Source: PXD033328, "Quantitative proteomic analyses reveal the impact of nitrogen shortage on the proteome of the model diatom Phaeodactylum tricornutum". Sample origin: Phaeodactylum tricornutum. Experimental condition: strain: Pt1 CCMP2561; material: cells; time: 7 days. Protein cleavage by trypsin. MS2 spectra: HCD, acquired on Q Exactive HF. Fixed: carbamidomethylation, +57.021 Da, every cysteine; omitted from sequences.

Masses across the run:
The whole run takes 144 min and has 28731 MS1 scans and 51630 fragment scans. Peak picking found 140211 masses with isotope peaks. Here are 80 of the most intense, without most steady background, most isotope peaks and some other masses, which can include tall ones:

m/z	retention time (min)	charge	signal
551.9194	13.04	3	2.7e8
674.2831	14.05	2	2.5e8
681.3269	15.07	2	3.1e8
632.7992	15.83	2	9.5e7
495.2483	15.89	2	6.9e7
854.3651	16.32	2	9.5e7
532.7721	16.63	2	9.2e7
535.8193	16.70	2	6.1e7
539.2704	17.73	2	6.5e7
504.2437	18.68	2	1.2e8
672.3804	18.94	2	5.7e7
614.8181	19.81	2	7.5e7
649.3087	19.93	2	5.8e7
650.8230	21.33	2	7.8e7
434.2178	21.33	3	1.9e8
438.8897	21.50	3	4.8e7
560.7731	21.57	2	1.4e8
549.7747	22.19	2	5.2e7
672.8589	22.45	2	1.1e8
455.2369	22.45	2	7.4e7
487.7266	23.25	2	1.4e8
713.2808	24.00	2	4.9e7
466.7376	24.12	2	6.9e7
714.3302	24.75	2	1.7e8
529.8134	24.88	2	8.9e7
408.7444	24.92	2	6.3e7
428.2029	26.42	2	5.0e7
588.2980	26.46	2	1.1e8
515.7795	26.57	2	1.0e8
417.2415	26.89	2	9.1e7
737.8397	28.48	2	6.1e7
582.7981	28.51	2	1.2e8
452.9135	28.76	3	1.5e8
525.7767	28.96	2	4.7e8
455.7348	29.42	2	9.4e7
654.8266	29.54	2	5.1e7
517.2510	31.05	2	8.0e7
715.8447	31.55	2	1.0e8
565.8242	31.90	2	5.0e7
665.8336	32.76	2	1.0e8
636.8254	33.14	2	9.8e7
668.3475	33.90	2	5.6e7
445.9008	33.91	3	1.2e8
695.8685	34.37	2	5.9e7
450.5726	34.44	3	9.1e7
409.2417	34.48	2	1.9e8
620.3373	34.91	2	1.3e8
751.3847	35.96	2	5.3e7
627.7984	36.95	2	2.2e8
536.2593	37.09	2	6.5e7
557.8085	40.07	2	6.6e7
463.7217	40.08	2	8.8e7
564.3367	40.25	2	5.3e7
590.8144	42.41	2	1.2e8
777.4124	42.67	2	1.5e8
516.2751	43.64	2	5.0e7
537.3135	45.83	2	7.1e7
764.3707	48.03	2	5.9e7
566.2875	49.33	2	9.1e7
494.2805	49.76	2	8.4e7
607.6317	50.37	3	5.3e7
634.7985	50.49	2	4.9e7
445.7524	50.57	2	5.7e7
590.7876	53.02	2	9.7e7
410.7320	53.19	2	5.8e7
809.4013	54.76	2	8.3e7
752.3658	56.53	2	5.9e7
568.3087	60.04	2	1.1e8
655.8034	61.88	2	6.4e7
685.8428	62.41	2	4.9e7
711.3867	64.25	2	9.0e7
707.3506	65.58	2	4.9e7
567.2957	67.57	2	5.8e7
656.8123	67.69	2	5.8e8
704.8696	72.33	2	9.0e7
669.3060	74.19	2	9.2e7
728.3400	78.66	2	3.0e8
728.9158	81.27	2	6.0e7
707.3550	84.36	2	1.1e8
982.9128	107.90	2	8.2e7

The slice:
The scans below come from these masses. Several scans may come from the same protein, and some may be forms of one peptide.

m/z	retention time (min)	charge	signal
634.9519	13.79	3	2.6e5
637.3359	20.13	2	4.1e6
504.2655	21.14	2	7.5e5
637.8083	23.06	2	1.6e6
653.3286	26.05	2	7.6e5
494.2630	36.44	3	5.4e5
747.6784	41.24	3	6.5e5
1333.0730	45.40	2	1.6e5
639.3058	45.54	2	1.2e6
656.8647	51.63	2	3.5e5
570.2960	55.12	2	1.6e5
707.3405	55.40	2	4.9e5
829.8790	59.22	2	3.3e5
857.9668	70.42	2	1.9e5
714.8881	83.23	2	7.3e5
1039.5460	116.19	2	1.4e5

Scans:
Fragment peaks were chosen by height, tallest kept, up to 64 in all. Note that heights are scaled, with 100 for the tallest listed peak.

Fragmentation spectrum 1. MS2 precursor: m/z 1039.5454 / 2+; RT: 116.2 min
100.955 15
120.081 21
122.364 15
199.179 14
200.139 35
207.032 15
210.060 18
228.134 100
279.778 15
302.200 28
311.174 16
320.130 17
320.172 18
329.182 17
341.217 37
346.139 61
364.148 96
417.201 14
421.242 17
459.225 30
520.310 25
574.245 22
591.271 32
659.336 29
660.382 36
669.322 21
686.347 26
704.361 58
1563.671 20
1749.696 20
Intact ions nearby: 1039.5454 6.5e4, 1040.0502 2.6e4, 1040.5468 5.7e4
Match: LNTELATARSETESLRER at M+2 - uncertain, 60% / another sequence or form - uncertain, 40%
Peak annotations: 200.139 (a2+); 228.134 (b2+); 311.174 (b3-H2O+); 329.182 (b3+); 660.382 (y5+)

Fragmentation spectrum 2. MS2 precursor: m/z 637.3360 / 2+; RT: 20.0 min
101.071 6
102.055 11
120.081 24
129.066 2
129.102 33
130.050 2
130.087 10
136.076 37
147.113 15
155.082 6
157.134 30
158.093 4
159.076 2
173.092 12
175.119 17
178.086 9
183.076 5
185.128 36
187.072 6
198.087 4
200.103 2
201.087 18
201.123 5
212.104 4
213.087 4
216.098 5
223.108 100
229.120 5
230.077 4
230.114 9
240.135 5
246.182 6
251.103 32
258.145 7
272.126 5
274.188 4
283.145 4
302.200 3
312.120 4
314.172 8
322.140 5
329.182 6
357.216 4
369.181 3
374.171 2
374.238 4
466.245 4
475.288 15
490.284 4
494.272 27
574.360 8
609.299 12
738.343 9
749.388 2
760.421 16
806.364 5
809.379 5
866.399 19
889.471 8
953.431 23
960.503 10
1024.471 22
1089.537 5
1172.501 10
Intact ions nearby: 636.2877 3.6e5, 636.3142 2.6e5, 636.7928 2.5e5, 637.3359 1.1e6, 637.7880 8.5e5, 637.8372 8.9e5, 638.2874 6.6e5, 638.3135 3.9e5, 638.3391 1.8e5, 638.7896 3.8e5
Match: LAEAEGEVTQVK - secure, 99%
Peak annotations: 101.071 (Imm-Q); 102.055 (Imm-E); 129.102 (y1-H2O+); 130.087 (y1-NH3+); 147.113 (y1+); 157.134 (a2+); 185.128 (b2+); 246.182 (y2+); 272.126 (internal AEA); 314.172 (b3+); 329.182 (internal VTQ); 357.216 (y3-NH3+); 374.238 (y3+); 475.288 (y4+); 574.360 (y5+); 760.421 (y7+); 889.471 (y8+); 960.503 (y9+); 1089.537 (y10+)

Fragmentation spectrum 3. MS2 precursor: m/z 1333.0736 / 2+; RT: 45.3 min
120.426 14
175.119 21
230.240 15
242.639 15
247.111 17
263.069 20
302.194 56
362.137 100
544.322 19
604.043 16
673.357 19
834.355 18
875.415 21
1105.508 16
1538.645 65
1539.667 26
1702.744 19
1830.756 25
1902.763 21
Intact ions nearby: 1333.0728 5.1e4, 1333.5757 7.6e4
Match: VDM[Oxidation]VSSQAEYGGGDFTESDEQQLR at M+1 - probable, 90%
Peak annotations: 175.119 (y1+); 247.111 (internal M[Oxidation]V); 263.069 (internal DM[Oxidation]); 362.137 (b3+); 544.322 (y4+); 673.357 (y5+); 834.355 (b8+); 875.415 (y7+); 1105.508 (y9+); 1538.645 (y14+); 1830.756 (y16+)

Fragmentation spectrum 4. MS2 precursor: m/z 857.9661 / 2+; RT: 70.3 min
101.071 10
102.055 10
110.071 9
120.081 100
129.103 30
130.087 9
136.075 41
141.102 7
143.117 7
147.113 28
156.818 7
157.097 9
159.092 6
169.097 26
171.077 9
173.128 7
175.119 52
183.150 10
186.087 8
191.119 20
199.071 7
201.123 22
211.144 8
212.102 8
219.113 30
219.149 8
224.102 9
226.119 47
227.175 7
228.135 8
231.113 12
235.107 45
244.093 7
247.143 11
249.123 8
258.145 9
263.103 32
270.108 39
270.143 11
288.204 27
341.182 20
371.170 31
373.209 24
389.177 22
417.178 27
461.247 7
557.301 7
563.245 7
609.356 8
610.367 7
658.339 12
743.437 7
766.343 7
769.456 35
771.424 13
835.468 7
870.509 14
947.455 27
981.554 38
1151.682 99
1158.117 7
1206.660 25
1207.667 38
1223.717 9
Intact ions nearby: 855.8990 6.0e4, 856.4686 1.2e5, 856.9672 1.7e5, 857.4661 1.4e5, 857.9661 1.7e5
Match: FTENAPALTPLSSPIR at M+1 - favoured, 70% / another sequence or form - outside chance, 30%
Peak annotations: 102.055 (Imm-E); 120.081 (Imm-F); 175.119 (y1+); 231.113 (b2-H2O+); 249.123 (b2+); 288.204 (y2+); 563.245 (b5+); 769.456 (y7+); 870.509 (y8+); 1151.682 (y11+)

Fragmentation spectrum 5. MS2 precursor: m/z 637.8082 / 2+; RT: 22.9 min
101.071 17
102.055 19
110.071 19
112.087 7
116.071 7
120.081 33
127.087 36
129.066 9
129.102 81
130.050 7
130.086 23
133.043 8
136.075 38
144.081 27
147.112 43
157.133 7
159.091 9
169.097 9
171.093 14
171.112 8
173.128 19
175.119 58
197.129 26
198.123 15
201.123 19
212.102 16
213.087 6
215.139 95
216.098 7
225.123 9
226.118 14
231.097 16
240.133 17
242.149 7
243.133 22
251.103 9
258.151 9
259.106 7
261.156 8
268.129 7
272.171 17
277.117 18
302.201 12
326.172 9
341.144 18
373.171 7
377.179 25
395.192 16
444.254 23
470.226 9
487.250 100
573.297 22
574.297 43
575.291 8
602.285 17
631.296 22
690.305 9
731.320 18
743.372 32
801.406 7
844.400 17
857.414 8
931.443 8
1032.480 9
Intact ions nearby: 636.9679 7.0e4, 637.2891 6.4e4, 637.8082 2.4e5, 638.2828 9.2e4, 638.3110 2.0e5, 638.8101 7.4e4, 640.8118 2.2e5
Match: ELTSIEDPNEK - secure, 99%
Peak annotations: 102.055 (a1+); 129.102 (y1-H2O+); 130.086 (y1-NH3+); 147.112 (y1+); 215.139 (a2+); 225.123 (b2-H2O+); 243.133 (b2+); 326.172 (b3-H2O+); 341.144 (internal PNE); 373.171 (y3-NH3+); 470.226 (y4-NH3+); 487.250 (y4+); 602.285 (y5+); 731.320 (y6+); 844.400 (y7+); 931.443 (y8+); 1032.480 (y9+)

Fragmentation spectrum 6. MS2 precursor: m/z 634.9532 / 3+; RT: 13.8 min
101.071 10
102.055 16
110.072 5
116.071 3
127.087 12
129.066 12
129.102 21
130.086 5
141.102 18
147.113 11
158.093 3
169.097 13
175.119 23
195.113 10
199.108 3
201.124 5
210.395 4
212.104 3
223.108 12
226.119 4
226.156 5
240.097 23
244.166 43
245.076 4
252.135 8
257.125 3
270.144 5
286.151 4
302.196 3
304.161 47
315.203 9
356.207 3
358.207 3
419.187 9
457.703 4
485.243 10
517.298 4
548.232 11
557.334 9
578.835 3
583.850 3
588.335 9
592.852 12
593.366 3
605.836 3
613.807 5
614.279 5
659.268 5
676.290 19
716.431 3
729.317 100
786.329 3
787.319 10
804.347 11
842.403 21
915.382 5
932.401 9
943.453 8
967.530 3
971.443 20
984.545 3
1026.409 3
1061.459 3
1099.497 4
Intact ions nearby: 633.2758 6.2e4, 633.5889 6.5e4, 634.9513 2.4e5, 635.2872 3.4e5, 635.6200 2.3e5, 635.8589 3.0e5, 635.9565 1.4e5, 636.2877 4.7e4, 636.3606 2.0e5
Match: RQAEEDIEQQQEDER - secure, 99%
Peak annotations: 101.071 (Imm-Q); 102.055 (Imm-E); 158.093 (y1-NH3+); 175.119 (y1+); 245.076 (internal ED); 257.125 (internal QQ); 286.151 (y2-H2O+); 304.161 (y2+); 356.207 (b3+); 419.187 (y3+); 457.703 (y7-H2O++); 485.243 (b4+); 548.232 (y4+); 614.279 (b5+); 659.268 (y5-NH3+); 676.290 (y5+); 729.317 (b6+); 786.329 (y6-H2O+); 787.319 (y6-NH3+); 804.347 (y6+); 842.403 (b7+); 915.382 (y7-NH3+); 932.401 (y7+); 943.453 (a8+); 971.443 (b8+); 1061.459 (y8+); 1099.497 (b9+)

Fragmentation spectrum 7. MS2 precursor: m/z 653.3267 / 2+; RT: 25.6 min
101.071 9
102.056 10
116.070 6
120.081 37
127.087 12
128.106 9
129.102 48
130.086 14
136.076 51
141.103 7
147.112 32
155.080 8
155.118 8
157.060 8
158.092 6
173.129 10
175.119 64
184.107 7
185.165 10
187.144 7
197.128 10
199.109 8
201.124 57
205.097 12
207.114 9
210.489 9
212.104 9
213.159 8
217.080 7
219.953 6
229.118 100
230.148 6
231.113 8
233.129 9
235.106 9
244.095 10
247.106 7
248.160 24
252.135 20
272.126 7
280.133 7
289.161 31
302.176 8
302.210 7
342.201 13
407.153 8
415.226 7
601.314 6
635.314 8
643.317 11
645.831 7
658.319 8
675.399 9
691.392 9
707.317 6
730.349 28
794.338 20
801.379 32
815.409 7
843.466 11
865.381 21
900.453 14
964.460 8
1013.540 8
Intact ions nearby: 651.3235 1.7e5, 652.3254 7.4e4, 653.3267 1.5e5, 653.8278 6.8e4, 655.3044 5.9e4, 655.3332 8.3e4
Match: VEIVASGVM[Oxidation]DGGR - secure, 99%
Peak annotations: 102.056 (Imm-E); 158.092 (y1-NH3+); 175.119 (y1+); 201.124 (a2+); 229.118 (b2+); 289.161 (y3+); 342.201 (b3+); 643.317 (y7-CH4SO+); 707.317 (y7+); 730.349 (y8-CH4SO+); 794.338 (y8+); 801.379 (y9-CH4SO+); 865.381 (y9+); 900.453 (y10-CH4SO+); 964.460 (y10+); 1013.540 (y11-CH4SO+)

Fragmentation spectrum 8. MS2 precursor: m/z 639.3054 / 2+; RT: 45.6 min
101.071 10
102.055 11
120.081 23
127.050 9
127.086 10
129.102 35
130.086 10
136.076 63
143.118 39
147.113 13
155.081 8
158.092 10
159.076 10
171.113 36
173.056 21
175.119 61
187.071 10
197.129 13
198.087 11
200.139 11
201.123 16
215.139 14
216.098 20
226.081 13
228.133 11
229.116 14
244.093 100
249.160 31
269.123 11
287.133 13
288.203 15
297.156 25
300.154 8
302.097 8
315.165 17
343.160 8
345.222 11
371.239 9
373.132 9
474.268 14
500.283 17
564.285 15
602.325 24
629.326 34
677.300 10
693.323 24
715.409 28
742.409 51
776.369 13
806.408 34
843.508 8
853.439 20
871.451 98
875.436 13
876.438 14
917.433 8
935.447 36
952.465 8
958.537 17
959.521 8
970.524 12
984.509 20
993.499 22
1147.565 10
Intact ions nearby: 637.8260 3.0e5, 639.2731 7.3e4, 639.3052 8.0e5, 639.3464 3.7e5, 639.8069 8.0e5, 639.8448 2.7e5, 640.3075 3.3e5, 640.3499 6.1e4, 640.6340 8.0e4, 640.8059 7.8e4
Match: GDAVELEEM[Oxidation]LR - secure, 99%
Peak annotations: 102.055 (Imm-E); 158.092 (y1-NH3+); 173.056 (b2+); 175.119 (y1+); 216.098 (a3+); 226.081 (b3-H2O+); 244.093 (b3+); 288.203 (y2+); 300.154 (internal AVE); 315.165 (a4+); 343.160 (b4+); 371.239 (y3-CH4SO+); 500.283 (y4-CH4SO+); 564.285 (y4+); 629.326 (y5-CH4SO+); 693.323 (y5+); 742.409 (y6-CH4SO+); 806.408 (y6+); 871.451 (y7-CH4SO+); 917.433 (y7-H2O+); 935.447 (y7+); 970.524 (y8-CH4SO+)

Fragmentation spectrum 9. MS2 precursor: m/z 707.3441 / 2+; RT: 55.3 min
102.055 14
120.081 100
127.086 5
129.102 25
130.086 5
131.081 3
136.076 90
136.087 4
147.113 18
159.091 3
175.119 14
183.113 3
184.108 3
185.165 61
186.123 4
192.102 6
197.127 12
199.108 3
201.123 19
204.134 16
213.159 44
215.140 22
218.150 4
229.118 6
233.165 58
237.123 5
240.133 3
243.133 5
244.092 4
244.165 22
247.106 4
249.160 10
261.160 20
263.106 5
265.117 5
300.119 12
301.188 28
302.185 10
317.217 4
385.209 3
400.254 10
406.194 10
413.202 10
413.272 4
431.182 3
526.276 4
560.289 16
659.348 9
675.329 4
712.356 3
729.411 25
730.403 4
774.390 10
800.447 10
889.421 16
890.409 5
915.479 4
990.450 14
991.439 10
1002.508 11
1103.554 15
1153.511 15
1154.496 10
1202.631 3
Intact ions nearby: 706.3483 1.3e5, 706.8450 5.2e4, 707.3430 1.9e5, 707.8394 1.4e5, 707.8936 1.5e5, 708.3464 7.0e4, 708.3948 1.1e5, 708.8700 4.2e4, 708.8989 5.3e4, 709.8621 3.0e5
Match: FLYTDDVCVGPK - probable, 90%
Peak annotations: 120.081 (Imm-F); 129.102 (y1-H2O+); 130.086 (y1-NH3+); 136.076 (Imm-Y); 147.113 (y1+); 233.165 (a2+); 237.123 (internal YT-CO); 244.165 (y2+); 247.106 (internal YT-H2O); 261.160 (b2+); 265.117 (internal YT); 301.188 (y3+); 400.254 (y4+); 560.289 (y5+); 659.348 (y6+); 774.390 (y7+); 889.421 (y8+); 990.450 (y9+); 1153.511 (y10+)

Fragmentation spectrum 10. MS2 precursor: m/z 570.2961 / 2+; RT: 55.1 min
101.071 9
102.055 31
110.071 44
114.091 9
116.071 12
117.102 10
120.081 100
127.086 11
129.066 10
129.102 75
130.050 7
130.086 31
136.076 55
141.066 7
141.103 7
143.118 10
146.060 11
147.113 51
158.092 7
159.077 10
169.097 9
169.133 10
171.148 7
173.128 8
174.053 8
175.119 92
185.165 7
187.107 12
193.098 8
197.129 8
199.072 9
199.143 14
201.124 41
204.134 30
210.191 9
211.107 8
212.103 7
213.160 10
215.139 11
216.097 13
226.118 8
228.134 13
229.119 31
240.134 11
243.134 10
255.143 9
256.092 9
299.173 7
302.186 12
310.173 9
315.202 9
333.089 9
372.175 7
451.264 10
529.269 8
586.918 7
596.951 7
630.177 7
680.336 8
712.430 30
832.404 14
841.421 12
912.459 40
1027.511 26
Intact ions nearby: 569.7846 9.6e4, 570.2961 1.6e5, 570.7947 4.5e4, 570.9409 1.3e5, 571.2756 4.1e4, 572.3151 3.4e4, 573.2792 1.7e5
Match: VQAFQDYLR - probable, 85% / another sequence or form - outside chance, 15%
Peak annotations: 101.071 (Imm-Q); 120.081 (Imm-F); 136.076 (Imm-Y); 158.092 (y1-NH3+); 175.119 (y1+); 211.107 (b2-NH3+); 228.134 (b2+); 299.173 (b3+); 451.264 (y3+); 841.421 (y6+); 912.459 (y7+)

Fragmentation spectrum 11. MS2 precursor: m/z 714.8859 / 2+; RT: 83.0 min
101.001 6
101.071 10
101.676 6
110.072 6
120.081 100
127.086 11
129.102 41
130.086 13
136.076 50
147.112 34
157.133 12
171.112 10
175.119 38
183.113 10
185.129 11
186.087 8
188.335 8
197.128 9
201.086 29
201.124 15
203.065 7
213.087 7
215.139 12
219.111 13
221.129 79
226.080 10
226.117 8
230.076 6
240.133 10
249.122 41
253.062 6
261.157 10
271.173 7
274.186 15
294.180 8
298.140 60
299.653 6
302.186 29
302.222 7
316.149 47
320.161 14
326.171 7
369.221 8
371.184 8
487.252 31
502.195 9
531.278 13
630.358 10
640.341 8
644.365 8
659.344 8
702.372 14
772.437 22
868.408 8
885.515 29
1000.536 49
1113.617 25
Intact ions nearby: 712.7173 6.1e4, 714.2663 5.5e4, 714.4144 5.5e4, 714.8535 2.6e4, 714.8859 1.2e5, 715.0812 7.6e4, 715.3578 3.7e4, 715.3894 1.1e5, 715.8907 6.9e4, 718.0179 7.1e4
Match: DSILDIQLQEVR - secure, 99%
Peak annotations: 101.071 (Imm-Q); 175.119 (y1+); 203.065 (b2+); 274.186 (y2+); 298.140 (b3-H2O+); 316.149 (b3+); 531.278 (y4+); 644.365 (y5+); 772.437 (y6+); 885.515 (y7+); 1000.536 (y8+); 1113.617 (y9+)

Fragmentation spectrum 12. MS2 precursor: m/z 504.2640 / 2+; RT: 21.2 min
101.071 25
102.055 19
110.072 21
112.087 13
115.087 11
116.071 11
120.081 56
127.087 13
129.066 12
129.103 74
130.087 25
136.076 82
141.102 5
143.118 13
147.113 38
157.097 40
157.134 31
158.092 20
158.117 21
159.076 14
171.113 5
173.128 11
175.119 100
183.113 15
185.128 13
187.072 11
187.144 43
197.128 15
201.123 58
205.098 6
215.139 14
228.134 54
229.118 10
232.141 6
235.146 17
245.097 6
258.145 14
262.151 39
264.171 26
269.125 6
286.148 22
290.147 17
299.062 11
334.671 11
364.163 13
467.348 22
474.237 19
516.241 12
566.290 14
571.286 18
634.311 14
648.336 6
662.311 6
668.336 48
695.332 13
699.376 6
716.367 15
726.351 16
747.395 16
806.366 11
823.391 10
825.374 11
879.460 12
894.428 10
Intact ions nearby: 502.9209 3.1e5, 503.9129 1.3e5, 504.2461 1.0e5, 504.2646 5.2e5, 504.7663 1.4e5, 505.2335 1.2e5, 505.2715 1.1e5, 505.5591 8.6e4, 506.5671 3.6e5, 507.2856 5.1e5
Match: LAQEYIDR - secure, 99%
Peak annotations: 101.071 (Imm-Q); 102.055 (Imm-E); 112.087 (Imm-R-NH3); 136.076 (Imm-Y); 157.134 (a2+); 158.092 (y1-NH3+); 175.119 (y1+); 185.128 (b2+); 290.147 (y2+); 566.290 (y4+); 695.332 (y5+); 806.366 (y6-NH3+); 823.391 (y6+); 894.428 (y7+)

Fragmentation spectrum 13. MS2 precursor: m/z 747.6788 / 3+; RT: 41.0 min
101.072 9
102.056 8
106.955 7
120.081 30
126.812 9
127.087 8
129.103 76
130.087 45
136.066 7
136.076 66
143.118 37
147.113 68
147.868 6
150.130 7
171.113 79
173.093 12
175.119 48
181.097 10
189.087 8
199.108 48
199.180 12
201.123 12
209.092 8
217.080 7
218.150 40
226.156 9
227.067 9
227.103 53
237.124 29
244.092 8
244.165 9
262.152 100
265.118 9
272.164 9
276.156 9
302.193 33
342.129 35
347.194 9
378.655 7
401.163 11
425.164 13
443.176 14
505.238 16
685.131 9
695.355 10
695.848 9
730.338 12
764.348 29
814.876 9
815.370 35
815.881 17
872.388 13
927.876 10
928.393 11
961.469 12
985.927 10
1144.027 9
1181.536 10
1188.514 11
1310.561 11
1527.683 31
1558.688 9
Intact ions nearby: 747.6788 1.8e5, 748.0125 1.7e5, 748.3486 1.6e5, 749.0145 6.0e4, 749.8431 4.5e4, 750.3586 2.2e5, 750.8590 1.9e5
Match: VATPEDTPELYYRDEDEAK - secure, 99%
Peak annotations: 102.056 (Imm-E); 129.103 (y1-H2O+); 130.087 (y1-NH3+); 136.076 (Imm-Y); 143.118 (a2+); 147.113 (y1+); 171.113 (b2+); 201.123 (y2-NH3+); 218.150 (y2+); 244.165 (a3+); 272.164 (b3+); 342.129 (internal PED); 347.194 (y3+); 443.176 (internal TPED); 764.348 (y12++); 814.876 (y13++); 872.388 (y14++); 928.393 (y15-NH3++); 1188.514 (y9+); 1527.683 (y12+)

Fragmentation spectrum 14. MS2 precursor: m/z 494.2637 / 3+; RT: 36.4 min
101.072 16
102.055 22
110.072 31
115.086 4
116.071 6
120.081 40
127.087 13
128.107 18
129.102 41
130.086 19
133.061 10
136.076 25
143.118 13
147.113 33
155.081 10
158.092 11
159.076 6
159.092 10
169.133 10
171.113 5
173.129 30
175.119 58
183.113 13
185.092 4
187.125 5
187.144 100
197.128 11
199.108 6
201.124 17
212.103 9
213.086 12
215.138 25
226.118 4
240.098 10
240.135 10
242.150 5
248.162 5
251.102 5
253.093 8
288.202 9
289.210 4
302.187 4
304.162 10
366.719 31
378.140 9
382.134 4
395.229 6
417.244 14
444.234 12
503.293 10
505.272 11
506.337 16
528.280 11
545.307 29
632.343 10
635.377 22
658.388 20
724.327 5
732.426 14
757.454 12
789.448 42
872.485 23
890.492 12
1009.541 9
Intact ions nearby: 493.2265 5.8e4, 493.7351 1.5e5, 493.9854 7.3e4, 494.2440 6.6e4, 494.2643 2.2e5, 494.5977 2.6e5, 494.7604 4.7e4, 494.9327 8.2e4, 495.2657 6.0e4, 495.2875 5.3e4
Match: TLQEHDVIQLER - secure, 99%
Peak annotations: 101.072 (Imm-Q); 102.055 (Imm-E); 110.072 (Imm-H); 158.092 (y1-NH3+); 175.119 (y1+); 187.144 (a2+); 197.128 (b2-H2O+); 215.138 (b2+); 304.162 (y2+); 382.134 (internal EHD); 417.244 (y3+); 505.272 (y8++); 528.280 (y4-NH3+); 545.307 (y4+); 658.388 (y5+); 724.327 (b6+); 757.454 (y6+); 872.485 (y7+); 1009.541 (y8+)

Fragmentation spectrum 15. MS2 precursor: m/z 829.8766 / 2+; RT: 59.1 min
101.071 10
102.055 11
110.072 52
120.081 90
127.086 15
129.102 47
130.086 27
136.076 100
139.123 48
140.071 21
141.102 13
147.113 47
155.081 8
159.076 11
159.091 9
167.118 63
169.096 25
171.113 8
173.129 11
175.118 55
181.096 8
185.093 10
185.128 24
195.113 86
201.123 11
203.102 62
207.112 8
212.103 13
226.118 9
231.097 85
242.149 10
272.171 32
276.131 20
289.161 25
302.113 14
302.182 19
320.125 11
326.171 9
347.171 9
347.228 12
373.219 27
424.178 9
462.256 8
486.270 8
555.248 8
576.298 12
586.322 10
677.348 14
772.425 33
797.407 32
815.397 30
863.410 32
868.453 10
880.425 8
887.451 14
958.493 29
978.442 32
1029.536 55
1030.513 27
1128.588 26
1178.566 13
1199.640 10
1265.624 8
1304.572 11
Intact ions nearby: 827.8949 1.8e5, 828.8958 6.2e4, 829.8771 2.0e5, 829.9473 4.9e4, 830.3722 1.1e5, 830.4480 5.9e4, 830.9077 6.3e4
Match: TEYSSIDWTNDSLK - secure, 99%
Peak annotations: 102.055 (Imm-E); 129.102 (y1-H2O+); 130.086 (y1-NH3+); 136.076 (Imm-Y); 147.113 (y1+); 159.091 (Imm-W); 203.102 (a2+); 231.097 (b2+); 347.228 (y3+); 462.256 (y4+); 576.298 (y5+); 677.348 (y6+); 978.442 (y8+); 1178.566 (y10+)

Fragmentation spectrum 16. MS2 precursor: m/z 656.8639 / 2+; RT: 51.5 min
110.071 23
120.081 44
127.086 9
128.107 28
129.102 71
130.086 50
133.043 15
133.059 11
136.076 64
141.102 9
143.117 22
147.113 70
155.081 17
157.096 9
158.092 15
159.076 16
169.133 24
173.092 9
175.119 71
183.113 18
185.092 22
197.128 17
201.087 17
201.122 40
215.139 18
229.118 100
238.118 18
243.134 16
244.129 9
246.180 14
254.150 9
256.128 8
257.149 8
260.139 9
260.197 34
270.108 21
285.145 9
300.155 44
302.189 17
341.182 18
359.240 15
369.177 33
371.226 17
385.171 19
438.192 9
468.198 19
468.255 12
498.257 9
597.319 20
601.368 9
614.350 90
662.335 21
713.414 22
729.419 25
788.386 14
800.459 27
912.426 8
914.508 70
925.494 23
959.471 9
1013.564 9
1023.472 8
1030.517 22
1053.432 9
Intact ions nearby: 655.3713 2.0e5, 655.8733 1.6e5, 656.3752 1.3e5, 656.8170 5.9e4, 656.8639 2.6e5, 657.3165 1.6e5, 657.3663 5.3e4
Match: LDAVNAQEIALR - secure, 99%
Peak annotations: 158.092 (y1-NH3+); 175.119 (y1+); 201.122 (a2+); 229.118 (b2+); 300.155 (b3+); 359.240 (y3+); 601.368 (y5+); 729.419 (y6+); 800.459 (y7+); 914.508 (y8+); 1013.564 (y9+)

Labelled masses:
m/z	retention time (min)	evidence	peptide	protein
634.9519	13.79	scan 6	RQAEEDIEQQQEDER	SAP domain-containing protein (A0A8J9TG43)
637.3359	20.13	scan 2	LAEAEGEVTQVK	PBP domain-containing protein (B7FUS2)
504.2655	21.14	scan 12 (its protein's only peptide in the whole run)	LAQEYIDR	Uncharacterized protein (A0A8J9X7J7) (rests on one peptide)
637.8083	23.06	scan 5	ELTSIEDPNEK	PBP domain-containing protein (B7FUS2)
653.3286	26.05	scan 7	VEIVASGVM[Oxidation]DGGR	Strictosidine synthase conserved region domain-containing protein (B7FU94)
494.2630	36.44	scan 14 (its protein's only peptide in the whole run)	TLQEHDVIQLER	glutamate--tRNA ligase (B7FQ83) (rests on one peptide)
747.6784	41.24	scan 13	VATPEDTPELYYRDEDEAK	CobW C-terminal domain-containing protein (B7FPZ0)
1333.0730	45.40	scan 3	VDM[Oxidation]VSSQAEYGGGDFTESDEQQLR at M+1	PBP domain-containing protein (B7FUS2)
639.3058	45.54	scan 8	GDAVELEEM[Oxidation]LR	PBP domain-containing protein (B7FUS2)
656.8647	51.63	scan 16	LDAVNAQEIALR	SAP domain-containing protein (A0A8J9TG43)
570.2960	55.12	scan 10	VQAFQDYLR	Phosphoglycerate mutase family protein (A0A8J9SES7)
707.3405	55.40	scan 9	FLYTDDVCVGPK	Strictosidine synthase conserved region domain-containing protein (B7FU94)
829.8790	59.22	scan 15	TEYSSIDWTNDSLK	Strictosidine synthase conserved region domain-containing protein (B7FU94)
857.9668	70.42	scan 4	FTENAPALTPLSSPIR at M+1 (uncertain)	FAM13A-like domain-containing protein (A0A8J9XBN8), if the peptide is right
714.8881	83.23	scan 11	DSILDIQLQEVR	PBP domain-containing protein (B7FUS2)
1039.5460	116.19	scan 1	LNTELATARSETESLRER at M+2 (uncertain)	PBP domain-containing protein (B7FUS2), if the peptide is right

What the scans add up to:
- Scans 2, 3, 5, 8 and 11: 5 peptides of PBP domain-containing protein (PHATRDRAFT_44639, B7FUS2). These scans cover residues 308-318, 393-415 and 435-470 of its 498 residues. Scan 1 may belong here too.
- Scans 6 and 16: 2 peptides of SAP domain-containing protein (PTTT1_LOCUS52711, A0A8J9TG43). These scans cover residues 15-26 and 104-118 of its 194 residues.
- Scans 7, 9 and 15: 3 peptides of Strictosidine synthase conserved region domain-containing protein (PHATRDRAFT_44479, B7FU94). These scans cover residues 86-99, 207-219 and 223-234 of its 453 residues.